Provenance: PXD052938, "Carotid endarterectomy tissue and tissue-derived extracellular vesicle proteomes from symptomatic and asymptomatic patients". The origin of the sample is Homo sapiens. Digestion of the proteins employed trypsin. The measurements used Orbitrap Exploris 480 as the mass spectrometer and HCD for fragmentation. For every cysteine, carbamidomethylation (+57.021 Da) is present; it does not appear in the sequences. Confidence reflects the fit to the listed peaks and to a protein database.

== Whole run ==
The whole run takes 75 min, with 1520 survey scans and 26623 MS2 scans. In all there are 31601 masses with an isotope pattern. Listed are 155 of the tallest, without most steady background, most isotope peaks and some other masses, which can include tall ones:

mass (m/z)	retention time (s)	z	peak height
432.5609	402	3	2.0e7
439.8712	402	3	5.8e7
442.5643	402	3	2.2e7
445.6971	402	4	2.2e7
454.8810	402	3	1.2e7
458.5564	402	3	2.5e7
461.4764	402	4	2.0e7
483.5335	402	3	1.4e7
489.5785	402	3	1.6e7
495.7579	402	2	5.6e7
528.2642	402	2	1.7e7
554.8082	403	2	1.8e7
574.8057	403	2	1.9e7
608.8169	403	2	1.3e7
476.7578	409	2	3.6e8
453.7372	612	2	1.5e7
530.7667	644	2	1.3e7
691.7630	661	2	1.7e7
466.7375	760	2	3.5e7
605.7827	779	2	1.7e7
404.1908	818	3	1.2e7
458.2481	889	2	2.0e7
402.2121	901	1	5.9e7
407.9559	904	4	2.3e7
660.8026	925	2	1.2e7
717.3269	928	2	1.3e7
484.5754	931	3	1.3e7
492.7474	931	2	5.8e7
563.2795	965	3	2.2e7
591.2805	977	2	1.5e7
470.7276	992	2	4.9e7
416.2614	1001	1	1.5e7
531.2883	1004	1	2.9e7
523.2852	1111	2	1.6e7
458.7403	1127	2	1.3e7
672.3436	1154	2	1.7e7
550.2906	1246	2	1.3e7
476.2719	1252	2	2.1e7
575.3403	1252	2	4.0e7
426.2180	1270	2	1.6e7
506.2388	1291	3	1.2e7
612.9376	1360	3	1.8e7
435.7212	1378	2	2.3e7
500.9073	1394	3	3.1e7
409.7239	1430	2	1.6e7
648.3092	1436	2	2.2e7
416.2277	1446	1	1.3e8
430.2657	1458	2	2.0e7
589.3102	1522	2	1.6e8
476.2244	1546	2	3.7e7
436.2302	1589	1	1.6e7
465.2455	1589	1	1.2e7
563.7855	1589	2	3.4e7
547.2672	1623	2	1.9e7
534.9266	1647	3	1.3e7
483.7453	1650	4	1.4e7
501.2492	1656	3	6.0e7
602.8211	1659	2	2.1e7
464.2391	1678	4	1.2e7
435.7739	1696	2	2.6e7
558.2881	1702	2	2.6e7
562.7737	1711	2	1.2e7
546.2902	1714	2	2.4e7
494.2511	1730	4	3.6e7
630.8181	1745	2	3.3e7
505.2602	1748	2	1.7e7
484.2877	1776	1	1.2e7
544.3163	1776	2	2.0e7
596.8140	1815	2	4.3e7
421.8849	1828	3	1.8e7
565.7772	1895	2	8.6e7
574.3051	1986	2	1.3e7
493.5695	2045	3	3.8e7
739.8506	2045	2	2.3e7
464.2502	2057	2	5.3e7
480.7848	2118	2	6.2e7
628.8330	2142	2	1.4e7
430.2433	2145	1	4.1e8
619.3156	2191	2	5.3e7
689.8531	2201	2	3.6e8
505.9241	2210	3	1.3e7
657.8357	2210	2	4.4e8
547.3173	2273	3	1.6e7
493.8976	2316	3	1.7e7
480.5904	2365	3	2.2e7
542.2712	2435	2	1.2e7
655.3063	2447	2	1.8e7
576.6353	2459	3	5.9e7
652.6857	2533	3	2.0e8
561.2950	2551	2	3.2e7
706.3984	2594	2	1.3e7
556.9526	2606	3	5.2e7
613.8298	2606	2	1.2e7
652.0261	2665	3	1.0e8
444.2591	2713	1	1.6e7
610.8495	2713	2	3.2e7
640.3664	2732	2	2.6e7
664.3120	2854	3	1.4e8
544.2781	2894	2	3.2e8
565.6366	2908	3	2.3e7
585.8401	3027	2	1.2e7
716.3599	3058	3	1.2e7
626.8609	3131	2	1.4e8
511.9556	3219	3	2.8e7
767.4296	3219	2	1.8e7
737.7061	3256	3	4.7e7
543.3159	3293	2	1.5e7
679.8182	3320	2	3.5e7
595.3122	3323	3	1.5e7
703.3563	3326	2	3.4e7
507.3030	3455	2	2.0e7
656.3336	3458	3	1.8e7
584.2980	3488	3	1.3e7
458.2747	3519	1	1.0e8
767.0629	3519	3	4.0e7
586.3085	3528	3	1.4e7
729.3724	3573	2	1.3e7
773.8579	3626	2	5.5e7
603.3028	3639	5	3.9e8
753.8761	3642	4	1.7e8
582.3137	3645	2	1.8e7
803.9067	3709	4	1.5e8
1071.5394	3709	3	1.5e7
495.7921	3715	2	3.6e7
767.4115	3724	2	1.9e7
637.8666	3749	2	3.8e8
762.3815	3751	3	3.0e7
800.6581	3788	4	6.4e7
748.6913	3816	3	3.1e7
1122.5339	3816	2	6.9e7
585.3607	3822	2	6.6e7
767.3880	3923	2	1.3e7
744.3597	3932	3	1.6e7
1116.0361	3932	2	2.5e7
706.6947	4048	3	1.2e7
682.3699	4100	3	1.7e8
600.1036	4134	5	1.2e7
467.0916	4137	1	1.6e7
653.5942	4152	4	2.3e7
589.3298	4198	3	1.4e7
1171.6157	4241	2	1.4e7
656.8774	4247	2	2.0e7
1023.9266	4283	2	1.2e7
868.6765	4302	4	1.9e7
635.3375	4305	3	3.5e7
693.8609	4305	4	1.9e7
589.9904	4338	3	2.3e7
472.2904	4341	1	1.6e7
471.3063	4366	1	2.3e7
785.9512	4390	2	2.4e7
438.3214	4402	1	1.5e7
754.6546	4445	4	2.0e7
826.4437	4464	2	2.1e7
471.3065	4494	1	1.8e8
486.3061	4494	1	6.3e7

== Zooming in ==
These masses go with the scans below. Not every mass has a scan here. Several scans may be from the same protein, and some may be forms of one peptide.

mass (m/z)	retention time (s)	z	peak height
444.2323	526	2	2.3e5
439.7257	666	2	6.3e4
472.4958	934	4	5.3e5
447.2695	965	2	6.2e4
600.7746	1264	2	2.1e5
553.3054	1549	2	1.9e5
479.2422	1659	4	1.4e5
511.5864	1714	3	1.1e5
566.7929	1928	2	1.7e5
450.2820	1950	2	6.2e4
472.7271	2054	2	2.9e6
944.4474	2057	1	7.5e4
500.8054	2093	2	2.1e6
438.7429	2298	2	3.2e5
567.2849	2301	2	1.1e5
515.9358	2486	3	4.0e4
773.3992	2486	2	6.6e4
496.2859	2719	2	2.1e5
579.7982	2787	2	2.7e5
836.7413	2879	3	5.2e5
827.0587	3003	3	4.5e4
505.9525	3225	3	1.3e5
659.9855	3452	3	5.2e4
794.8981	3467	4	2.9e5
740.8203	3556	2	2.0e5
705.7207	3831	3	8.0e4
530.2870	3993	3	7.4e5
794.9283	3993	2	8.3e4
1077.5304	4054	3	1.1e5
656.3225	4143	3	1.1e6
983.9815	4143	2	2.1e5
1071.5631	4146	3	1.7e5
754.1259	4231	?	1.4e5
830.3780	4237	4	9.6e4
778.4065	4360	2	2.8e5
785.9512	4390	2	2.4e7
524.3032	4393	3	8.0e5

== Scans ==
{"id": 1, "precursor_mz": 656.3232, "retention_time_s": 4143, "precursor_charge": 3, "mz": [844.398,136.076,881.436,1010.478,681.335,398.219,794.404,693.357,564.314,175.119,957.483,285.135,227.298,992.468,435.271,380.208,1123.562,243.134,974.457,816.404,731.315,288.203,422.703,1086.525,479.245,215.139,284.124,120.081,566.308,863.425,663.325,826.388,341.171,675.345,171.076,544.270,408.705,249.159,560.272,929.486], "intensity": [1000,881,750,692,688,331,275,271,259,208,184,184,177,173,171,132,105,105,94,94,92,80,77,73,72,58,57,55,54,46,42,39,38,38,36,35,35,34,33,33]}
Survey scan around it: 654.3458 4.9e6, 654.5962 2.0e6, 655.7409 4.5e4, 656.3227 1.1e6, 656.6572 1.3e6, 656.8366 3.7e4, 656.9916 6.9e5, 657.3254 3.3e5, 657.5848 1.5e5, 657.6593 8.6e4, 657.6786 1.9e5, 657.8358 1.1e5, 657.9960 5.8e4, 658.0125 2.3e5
Top hit: HFIPADYLESTEEFIR
Assignment confidence: 99%
Next best: -
Fragment annotation: 175.119 y1 | 288.203 y2 | 435.271 y3 | 564.314 y4 | 693.357 y5 | 794.404 y6 | 881.436 y7 | 1010.478 y8 | 1123.562 y9 | 285.135 b2 | 398.219 b3 | 566.308 b5 | 681.335 b6 | 341.171 b6^2+ | 844.398 b7 | 422.703 b7^2+ | 957.483 b8 | 479.245 b8^2+ | 1086.525 b9 | 675.345 y5-18 | 863.425 y7-18 | 992.468 y8-18 | 380.208 b3-18 | 663.325 b6-18 | 826.388 b7-18 | 816.404 a7 | 929.486 a8 | 215.139 internal LE-28 | 243.134 internal LE | 284.124 internal PAD | 560.272 internal PADYL | 120.081 immonium F | 136.076 immonium Y

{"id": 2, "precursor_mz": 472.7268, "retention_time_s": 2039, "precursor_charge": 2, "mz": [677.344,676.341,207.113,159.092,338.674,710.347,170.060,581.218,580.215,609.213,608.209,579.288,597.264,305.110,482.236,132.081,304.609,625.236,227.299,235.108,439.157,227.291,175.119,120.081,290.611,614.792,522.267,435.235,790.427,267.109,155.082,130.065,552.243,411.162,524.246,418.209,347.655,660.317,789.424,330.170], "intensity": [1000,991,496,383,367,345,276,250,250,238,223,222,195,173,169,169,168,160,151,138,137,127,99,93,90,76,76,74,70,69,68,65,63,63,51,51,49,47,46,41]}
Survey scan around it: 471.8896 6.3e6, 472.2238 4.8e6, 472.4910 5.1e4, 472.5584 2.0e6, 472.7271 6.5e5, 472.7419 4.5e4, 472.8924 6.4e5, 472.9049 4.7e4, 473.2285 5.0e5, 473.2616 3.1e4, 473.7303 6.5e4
Top hit: SFLDSGYR
Assignment confidence: 99%
Next best: -
Fragment annotation: 175.119 y1 | 482.236 y4 | 597.264 y5 | 710.347 y6 | 235.108 b2 | 207.113 a2 | 120.081 immonium F
Looks chimeric with: WGDEHIPGSPYR [z=3] - 435.235 y3 | 522.267 y4 | 579.288 y5 | 625.236 b5 | 676.341 y6 | 789.424 y7

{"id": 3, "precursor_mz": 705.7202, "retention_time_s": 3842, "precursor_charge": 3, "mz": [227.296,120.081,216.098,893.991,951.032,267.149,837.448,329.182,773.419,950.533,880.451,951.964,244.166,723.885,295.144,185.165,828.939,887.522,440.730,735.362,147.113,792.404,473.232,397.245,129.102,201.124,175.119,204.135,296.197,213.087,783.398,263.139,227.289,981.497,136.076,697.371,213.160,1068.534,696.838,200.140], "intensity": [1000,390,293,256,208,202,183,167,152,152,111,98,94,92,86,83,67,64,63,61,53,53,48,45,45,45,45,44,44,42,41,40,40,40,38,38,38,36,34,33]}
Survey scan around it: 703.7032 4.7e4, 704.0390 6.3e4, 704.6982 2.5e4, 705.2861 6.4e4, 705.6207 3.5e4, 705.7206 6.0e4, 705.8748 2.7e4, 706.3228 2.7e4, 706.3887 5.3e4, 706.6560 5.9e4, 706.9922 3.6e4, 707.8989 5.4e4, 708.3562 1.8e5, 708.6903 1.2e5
Top hit: unassigned

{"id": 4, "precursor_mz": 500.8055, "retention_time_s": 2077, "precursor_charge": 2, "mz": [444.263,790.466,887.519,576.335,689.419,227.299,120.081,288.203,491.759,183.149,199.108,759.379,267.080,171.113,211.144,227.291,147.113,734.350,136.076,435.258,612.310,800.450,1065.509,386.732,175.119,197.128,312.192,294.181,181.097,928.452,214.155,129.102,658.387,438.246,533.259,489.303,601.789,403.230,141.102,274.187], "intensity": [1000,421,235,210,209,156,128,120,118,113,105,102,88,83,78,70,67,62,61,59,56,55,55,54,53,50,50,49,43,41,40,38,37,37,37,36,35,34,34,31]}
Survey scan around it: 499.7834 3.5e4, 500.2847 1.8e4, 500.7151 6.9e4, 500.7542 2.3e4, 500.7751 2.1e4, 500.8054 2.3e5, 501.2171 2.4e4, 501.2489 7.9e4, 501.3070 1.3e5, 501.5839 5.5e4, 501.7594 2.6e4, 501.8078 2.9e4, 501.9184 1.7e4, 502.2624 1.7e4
Top hit: IPTISTQLK
Assignment confidence: 99%
Next best: -
Fragment annotation: 147.113 y1 | 489.303 y4 | 576.335 y5 | 689.419 y6 | 790.466 y7 | 887.519 y8 | 444.263 y8^2+ | 211.144 b2 | 312.192 b3 | 129.102 y1-18 | 386.732 y7-18^2+ | 435.258 y8-18^2+ | 294.181 b3-18 | 183.149 a2 | 171.113 internal PT-28 | 181.097 internal PT-18 | 199.108 internal PT

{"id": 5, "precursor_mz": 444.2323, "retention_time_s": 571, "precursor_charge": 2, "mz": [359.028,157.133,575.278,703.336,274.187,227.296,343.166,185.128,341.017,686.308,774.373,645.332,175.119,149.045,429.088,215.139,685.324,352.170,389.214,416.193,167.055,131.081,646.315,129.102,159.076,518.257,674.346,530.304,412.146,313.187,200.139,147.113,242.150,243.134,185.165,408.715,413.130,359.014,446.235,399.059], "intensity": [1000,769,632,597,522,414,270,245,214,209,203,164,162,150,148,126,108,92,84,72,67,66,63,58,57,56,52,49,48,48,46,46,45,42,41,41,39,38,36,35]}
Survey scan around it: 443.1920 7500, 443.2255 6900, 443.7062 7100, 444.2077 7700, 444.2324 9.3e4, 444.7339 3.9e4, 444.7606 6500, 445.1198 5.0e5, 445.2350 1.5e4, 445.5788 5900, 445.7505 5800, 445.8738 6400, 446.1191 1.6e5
Top hit: ALQGEDVR
Assignment confidence: 99%
Next best: -
Fragment annotation: 175.119 y1 | 274.187 y2 | 389.214 y3 | 518.257 y4 | 575.278 y5 | 703.336 y6 | 352.170 y6^2+ | 408.715 y7^2+ | 185.128 b2 | 313.187 b3 | 685.324 y6-18 | 686.308 y6-17 | 343.166 y6-18^2+ | 157.133 a2 | 242.150 internal LQ

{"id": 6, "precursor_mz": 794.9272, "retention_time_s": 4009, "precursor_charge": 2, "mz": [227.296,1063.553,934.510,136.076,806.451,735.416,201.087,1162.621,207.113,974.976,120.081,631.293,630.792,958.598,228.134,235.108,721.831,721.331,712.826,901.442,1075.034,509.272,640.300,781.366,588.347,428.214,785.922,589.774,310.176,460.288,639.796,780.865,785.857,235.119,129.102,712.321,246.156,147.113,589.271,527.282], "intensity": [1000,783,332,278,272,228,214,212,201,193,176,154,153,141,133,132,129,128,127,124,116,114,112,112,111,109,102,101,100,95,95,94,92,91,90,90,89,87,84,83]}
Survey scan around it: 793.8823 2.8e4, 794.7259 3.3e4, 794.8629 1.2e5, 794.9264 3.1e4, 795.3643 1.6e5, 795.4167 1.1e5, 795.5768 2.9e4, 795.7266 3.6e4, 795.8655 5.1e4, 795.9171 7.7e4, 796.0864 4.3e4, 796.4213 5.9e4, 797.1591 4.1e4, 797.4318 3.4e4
Top hit: EEDKEPLIELFVK
Assignment confidence: 60%
Next best: another sequence or form [40%]
Fragment annotation: 147.113 y1 | 958.598 y8 | 129.102 y1-18 | 785.922 p-18^2+ | 120.081 immonium F

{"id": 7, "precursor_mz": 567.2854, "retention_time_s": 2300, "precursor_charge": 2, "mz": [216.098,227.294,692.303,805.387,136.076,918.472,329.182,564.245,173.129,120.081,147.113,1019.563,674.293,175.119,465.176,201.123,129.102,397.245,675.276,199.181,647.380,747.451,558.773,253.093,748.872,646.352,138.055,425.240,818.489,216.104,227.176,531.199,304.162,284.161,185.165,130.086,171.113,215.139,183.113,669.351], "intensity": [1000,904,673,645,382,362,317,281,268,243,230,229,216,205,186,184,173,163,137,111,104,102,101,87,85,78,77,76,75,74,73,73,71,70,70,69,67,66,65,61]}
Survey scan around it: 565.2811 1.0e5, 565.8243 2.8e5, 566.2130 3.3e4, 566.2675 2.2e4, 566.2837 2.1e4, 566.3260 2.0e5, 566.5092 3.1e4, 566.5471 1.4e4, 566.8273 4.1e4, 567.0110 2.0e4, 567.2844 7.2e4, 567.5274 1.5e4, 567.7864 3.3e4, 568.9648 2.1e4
Top hit: not identified

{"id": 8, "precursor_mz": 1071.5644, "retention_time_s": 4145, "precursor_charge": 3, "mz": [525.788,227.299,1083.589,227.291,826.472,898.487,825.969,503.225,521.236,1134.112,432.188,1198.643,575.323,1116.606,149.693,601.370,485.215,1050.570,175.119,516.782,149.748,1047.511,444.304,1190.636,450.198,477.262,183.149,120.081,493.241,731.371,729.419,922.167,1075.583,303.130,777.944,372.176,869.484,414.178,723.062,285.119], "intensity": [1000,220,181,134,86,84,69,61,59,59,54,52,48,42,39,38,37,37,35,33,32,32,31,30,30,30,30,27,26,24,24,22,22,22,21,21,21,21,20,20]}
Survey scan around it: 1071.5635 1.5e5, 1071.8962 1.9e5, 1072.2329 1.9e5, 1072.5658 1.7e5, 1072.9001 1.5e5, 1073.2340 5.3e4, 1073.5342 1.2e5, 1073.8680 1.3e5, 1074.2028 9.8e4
Top hit: ASGSFAPISQTPPSFSPPPPLVPPAPEDLRR
Assignment confidence: 90%
Next best: -
Fragment annotation: 175.119 y1 | 444.304 y3 | 477.262 y8^2+ | 1050.570 y9 | 525.788 y9^2+ | 575.323 y10^2+ | 825.969 y15^2+ | 869.484 y16^2+ | 1083.589 y20^2+ | 1134.112 y21^2+ | 303.130 b4 | 450.198 b5 | 521.236 b6 | 731.371 b8 | 1047.511 b11 | 516.782 y9-18^2+ | 285.119 b4-18 | 432.188 b5-18 | 503.225 b6-18 | 493.241 a6 | 601.370 internal PPPPLV | 120.081 immonium F | 826.472 y15^2+ iso1

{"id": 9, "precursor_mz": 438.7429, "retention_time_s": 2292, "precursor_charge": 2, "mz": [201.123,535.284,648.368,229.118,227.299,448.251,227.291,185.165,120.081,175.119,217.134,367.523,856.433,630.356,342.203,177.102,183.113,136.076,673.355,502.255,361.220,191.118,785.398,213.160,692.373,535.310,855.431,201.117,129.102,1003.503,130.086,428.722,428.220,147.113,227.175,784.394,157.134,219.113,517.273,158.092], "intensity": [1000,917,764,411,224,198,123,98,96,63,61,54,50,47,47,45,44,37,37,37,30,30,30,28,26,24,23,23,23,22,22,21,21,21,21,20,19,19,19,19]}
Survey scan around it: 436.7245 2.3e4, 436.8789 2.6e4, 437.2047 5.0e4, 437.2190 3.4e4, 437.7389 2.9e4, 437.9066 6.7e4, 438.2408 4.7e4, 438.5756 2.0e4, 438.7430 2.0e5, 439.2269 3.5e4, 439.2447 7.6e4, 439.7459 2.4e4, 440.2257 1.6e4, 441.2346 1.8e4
Top hit: DLLSSVSR
Assignment confidence: 99%
Next best: -
Fragment annotation: 175.119 y1 | 361.220 y3 | 448.251 y4 | 535.284 y5 | 648.368 y6 | 229.118 b2 | 342.203 b3 | 158.092 y1-17 | 517.273 y5-18 | 630.356 y6-18 | 201.123 a2 | 227.175 internal LL

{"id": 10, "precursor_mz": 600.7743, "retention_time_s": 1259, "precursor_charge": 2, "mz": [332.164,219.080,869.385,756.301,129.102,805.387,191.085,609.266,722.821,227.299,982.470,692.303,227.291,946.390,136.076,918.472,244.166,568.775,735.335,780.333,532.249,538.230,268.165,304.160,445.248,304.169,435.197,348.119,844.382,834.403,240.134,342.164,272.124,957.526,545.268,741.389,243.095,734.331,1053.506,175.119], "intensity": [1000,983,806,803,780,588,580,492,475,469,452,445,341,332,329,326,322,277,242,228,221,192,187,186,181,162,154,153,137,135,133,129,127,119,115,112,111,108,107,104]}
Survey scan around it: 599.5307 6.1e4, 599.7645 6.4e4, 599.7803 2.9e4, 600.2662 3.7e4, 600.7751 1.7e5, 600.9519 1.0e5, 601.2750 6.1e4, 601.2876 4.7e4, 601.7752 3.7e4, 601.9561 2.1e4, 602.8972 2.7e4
Top hit: M(+15.99)ALLM(+31.99)AEMSR
Assignment confidence: 50%
Next best: M(+15.99)ALLMAEM(+31.99)SR [35%]
Fragment annotation (top candidate): 175.119 y1 | 756.301 y6 | 869.385 y7 | 435.197 y7^2+ | 982.470 y8 | 1053.506 y9 | 219.080 b2 | 332.164 b3 | 445.248 b4 | 268.165 b3-64 | 191.085 a2 | 304.169 a3 | 568.775 p-64^2+ | 348.119 internal EMS

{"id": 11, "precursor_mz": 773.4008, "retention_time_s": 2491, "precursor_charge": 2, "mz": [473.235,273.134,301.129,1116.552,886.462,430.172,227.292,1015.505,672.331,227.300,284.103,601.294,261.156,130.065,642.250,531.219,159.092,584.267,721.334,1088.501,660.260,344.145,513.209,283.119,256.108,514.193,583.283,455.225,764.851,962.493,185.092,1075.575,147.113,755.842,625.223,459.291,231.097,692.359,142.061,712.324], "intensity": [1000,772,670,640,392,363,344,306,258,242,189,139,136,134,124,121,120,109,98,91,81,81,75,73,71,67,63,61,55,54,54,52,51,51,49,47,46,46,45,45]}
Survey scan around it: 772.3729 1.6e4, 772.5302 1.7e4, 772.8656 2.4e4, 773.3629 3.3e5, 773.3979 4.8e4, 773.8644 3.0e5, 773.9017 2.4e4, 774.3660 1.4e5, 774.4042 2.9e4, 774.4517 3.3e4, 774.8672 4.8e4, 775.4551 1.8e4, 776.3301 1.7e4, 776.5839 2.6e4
Top hit: SPSAQLM(+15.99)EQVAQLK
Assignment confidence: 90%
Next best: -
Fragment annotation: 147.113 y1 | 459.291 y4 | 962.493 y8 | 1075.575 y9 | 185.092 b2 | 473.235 y8-17^2+
Looks chimeric with: NWETEITAQPDGGK [z=2] - 261.156 y3 | 301.129 b2 | 430.172 b3 | 531.219 b4 | 601.294 y6 | 660.260 b5 | 672.331 y7 | 886.462 y9 | 1015.505 y10 | 1116.552 y11

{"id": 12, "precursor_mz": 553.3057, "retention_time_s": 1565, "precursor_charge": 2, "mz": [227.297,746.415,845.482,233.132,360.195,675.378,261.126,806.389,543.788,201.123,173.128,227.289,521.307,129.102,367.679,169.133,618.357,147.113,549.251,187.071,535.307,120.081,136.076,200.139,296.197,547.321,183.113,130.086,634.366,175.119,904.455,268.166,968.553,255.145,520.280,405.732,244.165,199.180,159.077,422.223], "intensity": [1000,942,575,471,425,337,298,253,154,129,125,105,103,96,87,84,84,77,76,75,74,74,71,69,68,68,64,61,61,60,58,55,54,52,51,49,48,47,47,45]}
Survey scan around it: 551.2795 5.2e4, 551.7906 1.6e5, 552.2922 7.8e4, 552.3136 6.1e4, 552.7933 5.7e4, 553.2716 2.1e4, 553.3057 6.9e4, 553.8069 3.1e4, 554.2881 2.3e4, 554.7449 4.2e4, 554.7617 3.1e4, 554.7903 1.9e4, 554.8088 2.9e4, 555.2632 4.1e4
Top hit: M(+15.99)LVAGATSIAR
Assignment confidence: 99%
Next best: -
Fragment annotation: 175.119 y1 | 547.321 y5 | 618.357 y6 | 675.378 y7 | 746.415 y8 | 845.482 y9 | 261.126 b2 | 360.195 b3 | 296.197 b3-64 | 233.132 a2 | 521.307 p-64^2+ | 173.128 internal SI-28 | 183.113 internal SI-18 | 201.123 internal SI

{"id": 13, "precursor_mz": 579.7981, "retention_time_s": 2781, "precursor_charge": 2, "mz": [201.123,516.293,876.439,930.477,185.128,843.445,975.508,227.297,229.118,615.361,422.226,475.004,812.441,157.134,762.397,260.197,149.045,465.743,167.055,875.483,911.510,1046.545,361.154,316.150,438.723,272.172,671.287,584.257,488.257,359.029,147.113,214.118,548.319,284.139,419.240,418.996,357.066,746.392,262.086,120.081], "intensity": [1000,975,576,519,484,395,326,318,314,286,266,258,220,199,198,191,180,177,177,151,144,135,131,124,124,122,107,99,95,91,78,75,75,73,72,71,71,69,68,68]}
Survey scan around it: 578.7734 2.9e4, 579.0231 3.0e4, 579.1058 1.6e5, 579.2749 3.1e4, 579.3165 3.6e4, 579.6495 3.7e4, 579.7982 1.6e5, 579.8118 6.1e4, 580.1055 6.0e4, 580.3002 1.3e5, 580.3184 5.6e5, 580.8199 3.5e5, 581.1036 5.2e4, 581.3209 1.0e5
Top hit: DISPEEIDLK
Assignment confidence: 99%
Next best: -
Fragment annotation: 147.113 y1 | 260.197 y2 | 746.392 y6 | 843.445 y7 | 422.226 y7^2+ | 930.477 y8 | 465.743 y8^2+ | 229.118 b2 | 316.150 b3 | 671.287 b6 | 201.123 a2 | 584.257 internal PEEID

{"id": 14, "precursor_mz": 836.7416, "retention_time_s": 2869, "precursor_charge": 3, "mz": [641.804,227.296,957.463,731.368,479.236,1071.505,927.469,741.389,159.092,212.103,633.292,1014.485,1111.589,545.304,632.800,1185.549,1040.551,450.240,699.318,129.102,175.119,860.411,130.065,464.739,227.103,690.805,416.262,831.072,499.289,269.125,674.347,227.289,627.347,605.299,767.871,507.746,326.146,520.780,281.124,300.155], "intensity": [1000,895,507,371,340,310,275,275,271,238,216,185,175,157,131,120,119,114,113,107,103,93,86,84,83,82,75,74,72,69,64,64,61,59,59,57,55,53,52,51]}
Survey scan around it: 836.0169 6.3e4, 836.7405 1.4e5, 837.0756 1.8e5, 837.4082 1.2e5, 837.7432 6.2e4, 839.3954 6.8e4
Top hit: KIDAAQNWLADPNGGPEGEEQIR
Assignment confidence: 99%
Next best: -
Fragment annotation: 175.119 y1 | 416.262 y3 | 545.304 y4 | 674.347 y5 | 731.368 y6 | 860.411 y7 | 957.463 y8 | 479.236 y8^2+ | 1014.485 y9 | 507.746 y9^2+ | 1071.505 y10 | 1185.549 y11 | 641.804 y12^2+ | 699.318 y13^2+ | 499.289 b5 | 627.347 b6 | 741.389 b7 | 927.469 b8 | 1040.551 b9 | 520.780 b9^2+ | 1111.589 b10 | 632.800 y12-18^2+ | 633.292 y12-17^2+ | 690.805 y13-17^2+ | 605.299 b11-17^2+ | 767.871 b15-17^2+ | 831.072 p-17^3+ | 212.103 internal PN | 227.103 internal PE | 269.125 internal PNG | 300.155 internal IDA | 326.146 internal PNGG | 159.092 immonium W

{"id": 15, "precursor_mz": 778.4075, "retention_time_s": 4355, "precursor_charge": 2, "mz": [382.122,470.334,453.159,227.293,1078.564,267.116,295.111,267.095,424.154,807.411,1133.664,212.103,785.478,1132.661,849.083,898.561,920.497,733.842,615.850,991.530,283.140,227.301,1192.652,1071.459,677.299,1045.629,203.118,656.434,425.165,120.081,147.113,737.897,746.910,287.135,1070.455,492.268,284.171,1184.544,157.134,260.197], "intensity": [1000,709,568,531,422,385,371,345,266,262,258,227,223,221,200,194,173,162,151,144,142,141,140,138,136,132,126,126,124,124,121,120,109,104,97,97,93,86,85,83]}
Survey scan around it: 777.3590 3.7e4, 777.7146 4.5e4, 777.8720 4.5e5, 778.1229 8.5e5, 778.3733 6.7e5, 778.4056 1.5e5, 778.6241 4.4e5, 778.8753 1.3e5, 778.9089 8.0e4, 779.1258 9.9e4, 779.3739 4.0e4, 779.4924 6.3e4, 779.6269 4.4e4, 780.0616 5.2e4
Top hit: M(+15.99)FESFIESVPLLK
Assignment confidence: 99%
Next best: -
Fragment annotation: 147.113 y1 | 260.197 y2 | 470.334 y4 | 656.434 y6 | 785.478 y7 | 898.561 y8 | 1045.629 y9 | 1132.661 y10 | 295.111 b2 | 424.154 b3 | 267.116 a2 | 120.081 immonium F | 1133.664 y10 iso1

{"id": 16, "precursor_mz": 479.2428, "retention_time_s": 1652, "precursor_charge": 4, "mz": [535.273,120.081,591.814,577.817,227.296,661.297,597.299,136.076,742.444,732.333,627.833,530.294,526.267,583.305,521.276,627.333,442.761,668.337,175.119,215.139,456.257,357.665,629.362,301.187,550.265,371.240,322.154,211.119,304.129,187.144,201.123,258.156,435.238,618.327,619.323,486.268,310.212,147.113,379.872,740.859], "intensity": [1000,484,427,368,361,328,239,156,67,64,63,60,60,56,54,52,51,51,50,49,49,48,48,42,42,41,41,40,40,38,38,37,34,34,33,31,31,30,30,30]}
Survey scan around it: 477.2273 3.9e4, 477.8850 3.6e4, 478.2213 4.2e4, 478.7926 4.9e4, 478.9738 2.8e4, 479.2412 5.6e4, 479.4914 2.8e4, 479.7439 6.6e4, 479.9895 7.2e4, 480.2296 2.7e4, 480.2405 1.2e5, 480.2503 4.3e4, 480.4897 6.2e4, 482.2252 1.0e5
Top hit: ARVEVERDNLAE(-18.01)DIM(+15.99)R
Assignment confidence: 85%
Next best: another sequence or form [15%]
Fragment annotation: 175.119 y1 | 322.154 y2 | 435.238 y3 | 550.265 y4 | 661.297 y5 | 732.333 y6 | 456.257 b4 | 535.273 b9^2+ | 591.814 b10^2+ | 627.333 b11^2+ | 258.156 y2-64 | 371.240 y3-64 | 486.268 y4-64 | 597.299 y5-64 | 668.337 y6-64 | 357.665 y6-18^2+ | 211.119 b2-17 | 526.267 b9-18^2+ | 583.305 b10-17^2+ | 618.327 b11-18^2+ | 627.833 b11^2+ iso1

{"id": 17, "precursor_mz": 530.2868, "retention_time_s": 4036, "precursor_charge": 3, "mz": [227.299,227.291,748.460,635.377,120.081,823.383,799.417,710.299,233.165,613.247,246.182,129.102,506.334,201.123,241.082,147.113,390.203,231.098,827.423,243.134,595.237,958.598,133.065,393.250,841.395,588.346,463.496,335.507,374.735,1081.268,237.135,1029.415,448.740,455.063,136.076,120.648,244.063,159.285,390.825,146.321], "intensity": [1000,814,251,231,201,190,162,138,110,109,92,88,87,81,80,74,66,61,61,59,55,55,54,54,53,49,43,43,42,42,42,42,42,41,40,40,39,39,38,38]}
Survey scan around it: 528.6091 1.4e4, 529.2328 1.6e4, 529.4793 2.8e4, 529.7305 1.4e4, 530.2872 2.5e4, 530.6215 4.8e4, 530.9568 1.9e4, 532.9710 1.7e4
Top hit: EEDKEPLIELFVK
Assignment confidence: 99%
Next best: -
Fragment annotation: 147.113 y1 | 246.182 y2 | 393.250 y3 | 506.334 y4 | 635.377 y5 | 748.460 y6 | 374.735 y6^2+ | 958.598 y8 | 841.395 b7 | 129.102 y1-18 | 241.082 b2-18 | 613.247 b5-18 | 710.299 b6-18 | 823.383 b7-18 | 231.098 a2 | 390.203 internal ELF | 120.081 immonium F

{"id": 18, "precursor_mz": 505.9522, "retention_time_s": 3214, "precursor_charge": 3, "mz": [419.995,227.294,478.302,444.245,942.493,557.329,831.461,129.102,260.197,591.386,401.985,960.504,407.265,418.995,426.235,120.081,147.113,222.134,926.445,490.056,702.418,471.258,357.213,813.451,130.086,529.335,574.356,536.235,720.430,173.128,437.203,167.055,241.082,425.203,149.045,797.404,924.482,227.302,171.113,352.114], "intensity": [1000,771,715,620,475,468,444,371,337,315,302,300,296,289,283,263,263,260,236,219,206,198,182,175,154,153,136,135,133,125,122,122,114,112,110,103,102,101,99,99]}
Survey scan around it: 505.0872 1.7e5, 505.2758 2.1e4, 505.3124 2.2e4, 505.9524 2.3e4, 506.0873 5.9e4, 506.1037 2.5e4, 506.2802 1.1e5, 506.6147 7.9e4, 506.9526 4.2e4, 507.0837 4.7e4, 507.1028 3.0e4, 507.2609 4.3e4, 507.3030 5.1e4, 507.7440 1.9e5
Top hit: KVESLQE(-18.01)EIAFLK
Assignment confidence: 45%
Next best: KVESLQEE(-18.01)IAFLK [45%]
Fragment annotation (top candidate): 147.113 y1 | 260.197 y2 | 407.265 y3 | 478.302 y4 | 591.386 y5 | 720.430 y6 | 831.461 y7 | 357.213 b3 | 444.245 b4 | 557.329 b5 | 129.102 y1-18 | 130.086 y1-17 | 574.356 y5-17 | 702.418 y6-18 | 813.451 y7-18 | 942.493 y8-17 | 471.258 y8-18^2+ | 426.235 b4-18 | 529.335 a5 | 241.082 internal E(-18.01)E | 425.203 internal E(-18.01)EIA | 120.081 immonium F

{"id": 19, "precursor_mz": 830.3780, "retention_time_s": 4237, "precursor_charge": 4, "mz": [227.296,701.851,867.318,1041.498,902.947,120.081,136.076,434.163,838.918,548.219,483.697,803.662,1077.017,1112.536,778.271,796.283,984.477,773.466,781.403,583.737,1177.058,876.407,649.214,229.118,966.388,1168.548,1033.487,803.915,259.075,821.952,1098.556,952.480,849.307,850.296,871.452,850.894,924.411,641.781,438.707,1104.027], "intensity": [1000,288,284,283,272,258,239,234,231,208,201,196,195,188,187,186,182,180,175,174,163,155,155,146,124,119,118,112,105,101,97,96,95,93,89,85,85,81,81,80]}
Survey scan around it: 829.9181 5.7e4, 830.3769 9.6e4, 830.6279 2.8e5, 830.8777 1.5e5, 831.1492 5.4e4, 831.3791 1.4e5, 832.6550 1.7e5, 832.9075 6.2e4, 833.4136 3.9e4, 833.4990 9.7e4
Top hit: EM(+15.99)EENFAVEAANYQDTIGRLQDEIQNM(+15.99)K
Assignment confidence: 90%
Next best: -
Fragment annotation: 781.403 y13^2+ | 838.918 y14^2+ | 902.947 y15^2+ | 984.477 y16^2+ | 1041.498 y17^2+ | 1077.017 y18^2+ | 1112.536 y19^2+ | 1177.058 y20^2+ | 649.214 b5 | 796.283 b6 | 867.318 b7 | 966.388 b8 | 952.480 y16-64^2+ | 1104.027 y19-17^2+ | 1168.548 y20-17^2+ | 259.075 b2-18 | 778.271 b6-18 | 849.307 b7-18 | 850.296 b7-17 | 229.118 internal VE | 120.081 immonium F | 136.076 immonium Y

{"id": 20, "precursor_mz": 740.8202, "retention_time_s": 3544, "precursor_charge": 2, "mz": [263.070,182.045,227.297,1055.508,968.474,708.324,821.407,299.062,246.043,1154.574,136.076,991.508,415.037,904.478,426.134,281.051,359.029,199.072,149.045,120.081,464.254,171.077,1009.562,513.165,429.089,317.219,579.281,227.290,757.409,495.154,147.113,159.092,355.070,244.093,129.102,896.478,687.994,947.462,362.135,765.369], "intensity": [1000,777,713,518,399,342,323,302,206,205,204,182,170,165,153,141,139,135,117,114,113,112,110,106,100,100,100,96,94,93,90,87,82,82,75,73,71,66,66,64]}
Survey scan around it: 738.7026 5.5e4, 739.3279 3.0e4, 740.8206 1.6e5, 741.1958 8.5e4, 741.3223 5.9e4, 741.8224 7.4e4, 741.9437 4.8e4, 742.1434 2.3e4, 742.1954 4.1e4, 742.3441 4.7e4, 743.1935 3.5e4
Top hit: DM(+15.99)YSFLEDM(+15.99)GLK
Assignment confidence: 99%
Next best: -
Fragment annotation: 147.113 y1 | 317.219 y3 | 464.254 y4 | 579.281 y5 | 708.324 y6 | 821.407 y7 | 968.474 y8 | 1055.508 y9 | 263.070 b2 | 426.134 b3 | 513.165 b4 | 129.102 y1-18 | 757.409 y7-64 | 904.478 y8-64 | 991.508 y9-64 | 1154.574 y10-64 | 199.072 b2-64 | 362.135 b3-64 | 495.154 b4-18 | 120.081 immonium F | 136.076 immonium Y

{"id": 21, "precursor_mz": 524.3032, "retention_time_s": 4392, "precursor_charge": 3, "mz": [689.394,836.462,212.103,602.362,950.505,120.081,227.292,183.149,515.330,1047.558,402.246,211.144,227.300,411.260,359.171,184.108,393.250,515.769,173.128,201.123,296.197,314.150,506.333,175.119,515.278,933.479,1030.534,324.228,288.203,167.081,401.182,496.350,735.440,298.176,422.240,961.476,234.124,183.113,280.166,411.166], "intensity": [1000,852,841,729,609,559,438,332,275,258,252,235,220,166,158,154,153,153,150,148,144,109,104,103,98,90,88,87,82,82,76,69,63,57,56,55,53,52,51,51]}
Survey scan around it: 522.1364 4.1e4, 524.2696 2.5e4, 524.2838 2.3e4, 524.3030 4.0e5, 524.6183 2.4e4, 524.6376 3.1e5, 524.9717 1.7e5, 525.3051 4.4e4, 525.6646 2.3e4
Top hit: ISLPLPNFSSLNLR
Assignment confidence: 98%
Next best: -
Fragment annotation: 175.119 y1 | 288.203 y2 | 402.246 y3 | 515.330 y4 | 602.362 y5 | 689.394 y6 | 836.462 y7 | 950.505 y8 | 1047.558 y9 | 201.123 b2 | 411.260 b4 | 735.440 b7 | 933.479 y8-17 | 1030.534 y9-17 | 515.278 y9-18^2+ | 515.769 y9-17^2+ | 183.113 b2-18 | 296.197 b3-18 | 393.250 b4-18 | 506.333 b5-18 | 173.128 a2 | 183.149 internal LP-28 | 184.108 internal PN-28 | 211.144 internal LP | 212.103 internal PN | 280.166 internal SLP-18 | 298.176 internal SLP | 324.228 internal LPL | 359.171 internal PNF | 422.240 internal PLPN | 120.081 immonium F

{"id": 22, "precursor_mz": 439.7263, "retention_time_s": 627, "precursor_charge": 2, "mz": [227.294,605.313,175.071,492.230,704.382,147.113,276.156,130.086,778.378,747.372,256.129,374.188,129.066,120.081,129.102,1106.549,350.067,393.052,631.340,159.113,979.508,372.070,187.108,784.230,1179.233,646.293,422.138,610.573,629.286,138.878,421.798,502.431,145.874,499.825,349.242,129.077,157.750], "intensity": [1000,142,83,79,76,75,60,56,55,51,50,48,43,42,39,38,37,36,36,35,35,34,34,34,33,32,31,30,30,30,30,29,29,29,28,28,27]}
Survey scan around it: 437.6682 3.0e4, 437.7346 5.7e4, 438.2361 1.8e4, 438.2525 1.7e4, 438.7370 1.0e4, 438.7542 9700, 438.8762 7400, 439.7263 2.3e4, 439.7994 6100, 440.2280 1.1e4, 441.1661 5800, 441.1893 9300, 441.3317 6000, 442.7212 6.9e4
Top hit: SSVLTN(+0.98)EK
Assignment confidence: 98%
Next best: -
Fragment annotation: 147.113 y1 | 276.156 y2 | 492.230 y4 | 605.313 y5 | 704.382 y6 | 175.071 b2 | 129.102 y1-18 | 130.086 y1-17 | 256.129 b3-18

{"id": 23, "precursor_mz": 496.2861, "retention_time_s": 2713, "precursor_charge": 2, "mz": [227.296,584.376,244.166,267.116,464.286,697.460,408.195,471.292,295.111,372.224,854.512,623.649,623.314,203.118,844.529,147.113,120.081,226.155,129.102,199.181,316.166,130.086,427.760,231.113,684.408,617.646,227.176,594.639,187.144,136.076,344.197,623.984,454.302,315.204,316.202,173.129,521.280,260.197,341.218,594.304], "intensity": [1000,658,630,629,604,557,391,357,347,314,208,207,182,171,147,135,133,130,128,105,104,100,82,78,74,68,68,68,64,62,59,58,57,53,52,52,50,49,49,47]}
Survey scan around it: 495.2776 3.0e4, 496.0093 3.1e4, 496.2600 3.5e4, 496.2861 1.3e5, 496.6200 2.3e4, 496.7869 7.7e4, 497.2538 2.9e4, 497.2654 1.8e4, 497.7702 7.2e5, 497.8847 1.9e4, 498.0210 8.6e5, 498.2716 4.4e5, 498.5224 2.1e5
Top hit: M(+15.99)FLLVGAPK
Assignment confidence: 99%
Next best: -
Fragment annotation: 147.113 y1 | 244.166 y2 | 315.204 y3 | 372.224 y4 | 471.292 y5 | 584.376 y6 | 697.460 y7 | 844.529 y8 | 295.111 b2 | 408.195 b3 | 521.280 b4 | 129.102 y1-18 | 130.086 y1-17 | 226.155 y2-18 | 231.113 b2-64 | 344.197 b3-64 | 684.408 b7-64 | 267.116 a2 | 464.286 p-64^2+ | 199.181 internal LL-28 | 227.176 internal LL | 341.218 internal LVGA | 120.081 immonium F

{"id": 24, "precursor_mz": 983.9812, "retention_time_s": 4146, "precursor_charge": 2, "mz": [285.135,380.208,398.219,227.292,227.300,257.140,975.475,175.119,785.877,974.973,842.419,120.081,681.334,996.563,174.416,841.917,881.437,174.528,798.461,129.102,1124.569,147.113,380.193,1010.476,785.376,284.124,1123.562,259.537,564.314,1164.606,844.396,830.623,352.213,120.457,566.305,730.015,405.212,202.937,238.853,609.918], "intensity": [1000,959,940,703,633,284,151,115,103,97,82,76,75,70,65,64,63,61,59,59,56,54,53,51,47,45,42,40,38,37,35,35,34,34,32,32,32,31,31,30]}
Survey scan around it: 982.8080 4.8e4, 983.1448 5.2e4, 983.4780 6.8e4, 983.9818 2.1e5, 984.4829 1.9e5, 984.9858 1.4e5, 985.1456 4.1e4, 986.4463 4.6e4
Same neutral mass as scan 1, at another charge and at about the same time. Shared peaks include scan 1's b5, b6, b7, y1, y4, y7, y8 and y9.
Top hit: HFIPADYLESTEEFIR
Assignment confidence: 99%
Next best: -
Fragment annotation: 175.119 y1 | 564.314 y4 | 881.437 y7 | 1010.476 y8 | 1123.562 y9 | 785.376 y13^2+ | 841.917 y14^2+ | 285.135 b2 | 398.219 b3 | 566.305 b5 | 681.334 b6 | 844.396 b7 | 380.208 b3-18 | 257.140 a2 | 974.973 p-18^2+ | 975.475 p-17^2+ | 284.124 internal PAD | 120.081 immonium F | 842.419 y14^2+ iso1 | 1124.569 y9 iso1

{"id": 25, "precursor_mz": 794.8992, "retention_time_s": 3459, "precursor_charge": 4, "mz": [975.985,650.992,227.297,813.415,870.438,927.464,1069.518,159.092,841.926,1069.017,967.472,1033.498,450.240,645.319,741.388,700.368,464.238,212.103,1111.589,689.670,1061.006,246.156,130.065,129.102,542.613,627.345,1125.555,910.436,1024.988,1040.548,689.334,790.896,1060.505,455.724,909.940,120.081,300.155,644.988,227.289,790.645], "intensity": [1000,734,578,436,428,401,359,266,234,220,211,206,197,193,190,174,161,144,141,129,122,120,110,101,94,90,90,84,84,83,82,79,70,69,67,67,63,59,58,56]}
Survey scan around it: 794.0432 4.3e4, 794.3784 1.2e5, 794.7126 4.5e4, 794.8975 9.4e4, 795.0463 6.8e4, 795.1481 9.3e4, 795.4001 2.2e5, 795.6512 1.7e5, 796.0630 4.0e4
Compared with scan 14, this peptide measures about 668.36 Da heavier. The peaks in common include that scan's b6, b7, b8, b9 and b10. Moved by the same mass, divided by the ion's charge: scan 14's y8^2+ to 813.415 (y15^2+ here), y9^2+ to 841.926 (y16^2+ here), y12^2+ to 975.985 (y19^2+ here), y13^2+ to 1033.498 (y20^2+ here).
Top hit: KIDAAQNWLADPNGGPEGEEQIRGALAEAR
Assignment confidence: 90%
Next best: -
Fragment annotation: 246.156 y2 | 700.368 y13^2+ | 813.415 y15^2+ | 542.613 y15^3+ | 841.926 y16^2+ | 870.438 y17^2+ | 975.985 y19^2+ | 650.992 y19^3+ | 1033.498 y20^2+ | 689.334 y20^3+ | 1069.017 y21^2+ | 1125.555 y22^2+ | 627.345 b6 | 741.388 b7 | 927.464 b8 | 464.238 b8^2+ | 1040.548 b9 | 1111.589 b10 | 967.472 y19-17^2+ | 1024.988 y20-17^2+ | 1060.505 y21-17^2+ | 910.436 b8-17 | 455.724 b8-17^2+ | 790.645 p-17^4+ | 212.103 internal PN | 300.155 internal IDA | 159.092 immonium W | 689.670 y20^3+ iso1 | 790.896 p-17^4+ iso1 | 1061.006 y21-17^2+ iso1 | 1069.518 y21^2+ iso1

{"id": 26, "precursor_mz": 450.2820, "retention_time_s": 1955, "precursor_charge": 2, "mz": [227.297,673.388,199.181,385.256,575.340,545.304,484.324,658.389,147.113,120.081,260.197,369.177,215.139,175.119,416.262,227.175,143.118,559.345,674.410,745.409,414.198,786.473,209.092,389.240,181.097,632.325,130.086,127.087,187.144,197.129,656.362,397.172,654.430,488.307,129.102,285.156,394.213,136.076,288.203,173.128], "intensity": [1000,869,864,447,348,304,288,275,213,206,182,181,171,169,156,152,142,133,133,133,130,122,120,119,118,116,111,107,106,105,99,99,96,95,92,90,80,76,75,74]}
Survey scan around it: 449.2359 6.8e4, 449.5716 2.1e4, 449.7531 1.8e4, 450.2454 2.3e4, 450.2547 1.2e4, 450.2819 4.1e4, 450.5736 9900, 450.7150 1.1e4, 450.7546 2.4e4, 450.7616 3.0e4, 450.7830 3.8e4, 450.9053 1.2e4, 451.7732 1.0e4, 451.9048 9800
Top hit: LINAVELK
Assignment confidence: 99%
Next best: -
Fragment annotation: 147.113 y1 | 260.197 y2 | 389.240 y3 | 488.307 y4 | 559.345 y5 | 673.388 y6 | 786.473 y7 | 227.175 b2 | 129.102 y1-18 | 130.086 y1-17 | 656.362 y6-17 | 199.181 a2 | 285.156 internal NAV | 414.198 internal NAVE

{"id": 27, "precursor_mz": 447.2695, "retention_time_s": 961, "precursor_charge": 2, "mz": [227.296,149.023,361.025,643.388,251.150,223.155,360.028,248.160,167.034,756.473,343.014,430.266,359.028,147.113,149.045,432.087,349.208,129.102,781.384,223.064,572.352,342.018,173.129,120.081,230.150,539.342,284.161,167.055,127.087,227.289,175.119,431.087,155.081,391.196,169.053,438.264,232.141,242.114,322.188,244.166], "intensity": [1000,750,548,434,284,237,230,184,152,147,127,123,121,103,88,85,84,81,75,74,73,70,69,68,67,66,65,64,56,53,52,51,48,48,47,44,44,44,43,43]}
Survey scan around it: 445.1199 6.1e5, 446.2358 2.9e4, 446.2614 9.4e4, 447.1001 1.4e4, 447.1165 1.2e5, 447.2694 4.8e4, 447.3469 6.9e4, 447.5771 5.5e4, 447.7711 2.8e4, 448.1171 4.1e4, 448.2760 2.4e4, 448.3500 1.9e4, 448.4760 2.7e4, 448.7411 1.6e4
Top hit: HLAGLAVGR
Assignment confidence: 99%
Next best: -
Fragment annotation: 175.119 y1 | 232.141 y2 | 572.352 y6 | 643.388 y7 | 756.473 y8 | 251.150 b2 | 322.188 b3 | 223.155 a2 | 438.264 p-18^2+

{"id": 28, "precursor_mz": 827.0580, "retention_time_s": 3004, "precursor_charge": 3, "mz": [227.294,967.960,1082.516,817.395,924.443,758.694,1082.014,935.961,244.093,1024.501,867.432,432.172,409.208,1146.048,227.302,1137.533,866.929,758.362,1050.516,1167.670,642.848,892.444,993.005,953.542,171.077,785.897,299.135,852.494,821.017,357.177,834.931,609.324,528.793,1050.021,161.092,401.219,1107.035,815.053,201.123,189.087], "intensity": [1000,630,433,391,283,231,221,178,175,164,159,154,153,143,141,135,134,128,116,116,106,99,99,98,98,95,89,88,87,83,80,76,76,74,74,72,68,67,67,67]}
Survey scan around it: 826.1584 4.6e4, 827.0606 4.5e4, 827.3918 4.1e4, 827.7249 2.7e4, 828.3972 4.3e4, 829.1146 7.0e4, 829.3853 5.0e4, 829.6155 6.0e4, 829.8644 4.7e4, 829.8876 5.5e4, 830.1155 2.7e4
Top hit: STQDLSDVSM(+15.99)DEVGIPLRN(+0.98)TER
Assignment confidence: 80%
Next best: another sequence or form [20%]
Fragment annotation: 528.793 y9^2+ | 642.848 y11^2+ | 817.395 y14^2+ | 866.929 y15^2+ | 924.443 y16^2+ | 967.960 y17^2+ | 1024.501 y18^2+ | 1082.014 y19^2+ | 1146.048 y20^2+ | 189.087 b2 | 432.172 b4 | 834.931 y15-64^2+ | 892.444 y16-64^2+ | 935.961 y17-64^2+ | 1050.021 y19-64^2+ | 1137.533 y20-17^2+ | 171.077 b2-18 | 299.135 b3-18 | 161.092 a2 | 201.123 internal LS | 244.093 internal QD | 357.177 internal QDL | 867.432 y15^2+ iso1 | 1050.516 y19-64^2+ iso1 | 1082.516 y19^2+ iso1

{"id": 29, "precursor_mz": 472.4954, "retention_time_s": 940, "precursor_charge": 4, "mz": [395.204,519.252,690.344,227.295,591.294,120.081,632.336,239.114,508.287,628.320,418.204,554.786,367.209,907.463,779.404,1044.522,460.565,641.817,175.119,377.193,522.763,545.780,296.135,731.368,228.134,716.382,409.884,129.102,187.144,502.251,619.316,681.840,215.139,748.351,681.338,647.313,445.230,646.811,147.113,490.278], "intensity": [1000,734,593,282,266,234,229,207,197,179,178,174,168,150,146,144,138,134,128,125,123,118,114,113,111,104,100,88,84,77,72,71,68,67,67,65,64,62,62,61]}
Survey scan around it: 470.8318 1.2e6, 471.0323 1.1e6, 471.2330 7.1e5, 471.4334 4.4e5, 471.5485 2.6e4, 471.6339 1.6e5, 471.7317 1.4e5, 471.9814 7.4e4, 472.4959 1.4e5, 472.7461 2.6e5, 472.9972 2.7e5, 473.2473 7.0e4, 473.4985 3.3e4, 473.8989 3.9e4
Top hit: HTGVIPTHHQFITNER
Assignment confidence: 99%
Next best: -
Fragment annotation: 175.119 y1 | 418.204 y3 | 519.252 y4 | 632.336 y5 | 779.404 y6 | 907.463 y7 | 1044.522 y8 | 522.763 y8^2+ | 591.294 y9^2+ | 641.817 y10^2+ | 690.344 y11^2+ | 460.565 y11^3+ | 239.114 b2 | 296.135 b3 | 395.204 b4 | 508.287 b5 | 554.786 b10^2+ | 628.320 b11^2+ | 445.230 y7-18^2+ | 681.338 y11-18^2+ | 377.193 b4-18 | 490.278 b5-18 | 545.780 b10-18^2+ | 619.316 b11-18^2+ | 367.209 a4 | 187.144 internal IT-28 | 215.139 internal IT | 748.351 internal PTHHQF | 120.081 immonium F | 681.840 y11-18^2+ iso1

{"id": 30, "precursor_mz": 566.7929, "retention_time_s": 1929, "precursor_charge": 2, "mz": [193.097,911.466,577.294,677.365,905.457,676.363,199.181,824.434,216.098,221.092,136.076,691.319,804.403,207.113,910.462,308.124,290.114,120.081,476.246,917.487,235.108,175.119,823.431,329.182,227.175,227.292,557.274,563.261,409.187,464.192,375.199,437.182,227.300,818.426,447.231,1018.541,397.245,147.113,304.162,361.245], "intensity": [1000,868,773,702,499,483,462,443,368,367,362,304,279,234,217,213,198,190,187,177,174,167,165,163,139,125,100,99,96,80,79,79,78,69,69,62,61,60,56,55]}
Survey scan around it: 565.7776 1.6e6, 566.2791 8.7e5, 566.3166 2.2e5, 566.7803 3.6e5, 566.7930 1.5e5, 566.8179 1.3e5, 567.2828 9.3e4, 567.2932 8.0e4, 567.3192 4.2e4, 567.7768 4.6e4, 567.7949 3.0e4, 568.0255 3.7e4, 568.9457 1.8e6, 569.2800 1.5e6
Top hit: TNLLQVCER
Assignment confidence: 99%
Next best: -
Fragment annotation: 175.119 y1 | 304.162 y2 | 464.192 y3 | 563.261 y4 | 691.319 y5 | 804.403 y6 | 917.487 y7 | 216.098 b2 | 329.182 b3
Looks chimeric with: LLSNDEVTIK [z=2] - 147.113 y1 | 227.175 b2 | 361.245 y3 | 818.426 y7 | 905.457 y8 | 1018.541 y9

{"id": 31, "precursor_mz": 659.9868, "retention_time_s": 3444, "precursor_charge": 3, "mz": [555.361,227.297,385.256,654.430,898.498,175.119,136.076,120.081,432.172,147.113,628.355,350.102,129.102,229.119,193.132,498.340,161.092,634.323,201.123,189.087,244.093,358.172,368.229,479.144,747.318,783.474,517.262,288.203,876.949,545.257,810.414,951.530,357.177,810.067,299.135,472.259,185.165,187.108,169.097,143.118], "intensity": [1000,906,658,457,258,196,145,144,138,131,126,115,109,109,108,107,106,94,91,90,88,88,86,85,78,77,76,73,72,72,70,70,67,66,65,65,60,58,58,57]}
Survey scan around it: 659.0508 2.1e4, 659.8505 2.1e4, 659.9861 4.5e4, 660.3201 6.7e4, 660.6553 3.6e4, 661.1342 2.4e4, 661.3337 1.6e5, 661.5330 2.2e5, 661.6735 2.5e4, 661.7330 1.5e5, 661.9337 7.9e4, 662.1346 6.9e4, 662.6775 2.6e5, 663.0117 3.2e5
Top hit: STQDLSDVSM(+15.99)DEVGIPLR
Assignment confidence: 99%
Next best: -
Fragment annotation: 175.119 y1 | 288.203 y2 | 385.256 y3 | 193.132 y3^2+ | 498.340 y4 | 555.361 y5 | 654.430 y6 | 783.474 y7 | 898.498 y8 | 189.087 b2 | 432.172 b4 | 545.257 b5 | 747.318 b7 | 368.229 y3-17 | 299.135 b3-18 | 161.092 a2 | 517.262 a5 | 169.097 internal VS-18 | 187.108 internal VS | 201.123 internal LS | 229.119 internal DL | 244.093 internal QD | 350.102 internal SM(+15.99)D | 357.177 internal QDL | 479.144 internal SM(+15.99)DE

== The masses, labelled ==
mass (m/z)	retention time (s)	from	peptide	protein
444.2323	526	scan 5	ALQGEDVR	PRKG1
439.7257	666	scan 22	SSVLTN(+0.98)EK	SORBS1
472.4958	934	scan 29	HTGVIPTHHQFITNER	SORBS1
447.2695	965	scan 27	HLAGLAVGR	EMILIN1
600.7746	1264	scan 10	M(+15.99)ALLM(+31.99)AEMSR (site uncertain)	VCL
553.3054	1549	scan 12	M(+15.99)LVAGATSIAR	VCL
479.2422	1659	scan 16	ARVEVERDNLAE(-18.01)DIM(+15.99)R	VIM
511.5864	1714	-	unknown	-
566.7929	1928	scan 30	TNLLQVCER	VCL
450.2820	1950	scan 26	LINAVELK	MARS1
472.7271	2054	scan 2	SFLDSGYR	VCL
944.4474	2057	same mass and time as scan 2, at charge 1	SFLDSGYR	VCL
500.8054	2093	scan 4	IPTISTQLK	VCL
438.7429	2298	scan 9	DLLSSVSR	ANXA7
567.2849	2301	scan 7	unknown	-
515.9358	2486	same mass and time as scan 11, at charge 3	SPSAQLM(+15.99)EQVAQLK	DCTN1
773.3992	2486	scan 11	SPSAQLM(+15.99)EQVAQLK	DCTN1
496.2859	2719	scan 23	M(+15.99)FLLVGAPK	ITGAV
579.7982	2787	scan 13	DISPEEIDLK	SORBS1
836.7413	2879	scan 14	KIDAAQNWLADPNGGPEGEEQIR	VCL
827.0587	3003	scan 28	STQDLSDVSM(+15.99)DEVGIPLRN(+0.98)TER (uncertain)	SORBS1, if the peptide is right
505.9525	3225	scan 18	KVESLQE(-18.01)EIAFLK (site uncertain)	VIM
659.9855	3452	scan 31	STQDLSDVSM(+15.99)DEVGIPLR	SORBS1
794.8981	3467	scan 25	KIDAAQNWLADPNGGPEGEEQIRGALAEAR	VCL
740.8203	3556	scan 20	DM(+15.99)YSFLEDM(+15.99)GLK	A2M
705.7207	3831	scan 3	unknown	-
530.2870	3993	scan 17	EEDKEPLIELFVK	CLIC4
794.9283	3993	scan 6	EEDKEPLIELFVK (uncertain)	CLIC4, if the peptide is right
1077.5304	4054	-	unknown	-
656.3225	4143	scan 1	HFIPADYLESTEEFIR	SORBS1
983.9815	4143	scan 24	HFIPADYLESTEEFIR	SORBS1
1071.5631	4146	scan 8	ASGSFAPISQTPPSFSPPPPLVPPAPEDLRR	SORBS1
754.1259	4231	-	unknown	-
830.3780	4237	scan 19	EM(+15.99)EENFAVEAANYQDTIGRLQDEIQNM(+15.99)K	VIM
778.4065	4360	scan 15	M(+15.99)FESFIESVPLLK	PRKAR2A
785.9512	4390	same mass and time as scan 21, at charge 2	ISLPLPNFSSLNLR	VIM
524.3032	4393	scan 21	ISLPLPNFSSLNLR	VIM

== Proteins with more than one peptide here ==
- Scans 1, 8, 13, 22, 24, 29 and 31: 6 peptides of Sorbin and SH3 domain-containing protein 1 (SORBS1, Q9BX66). These scans cover residues 227-257, 369-386, 543-550, 554-563, 716-731 and 761-776 of its 1292 residues. Scan 28 may belong here too.
- Scans 2, 4, 10, 12, 14, 25 and 30: 7 peptides of Vinculin (VCL, P18206). These scans cover residues 387-416, 748-758, 816-823, 994-1003 and 1047-1064 of its 1134 residues.
- Scans 16, 18, 19 and 21: 4 peptides of Vimentin (VIM, P08670). These scans cover residues 169-184, 223-235, 346-373 and 411-424 of its 466 residues.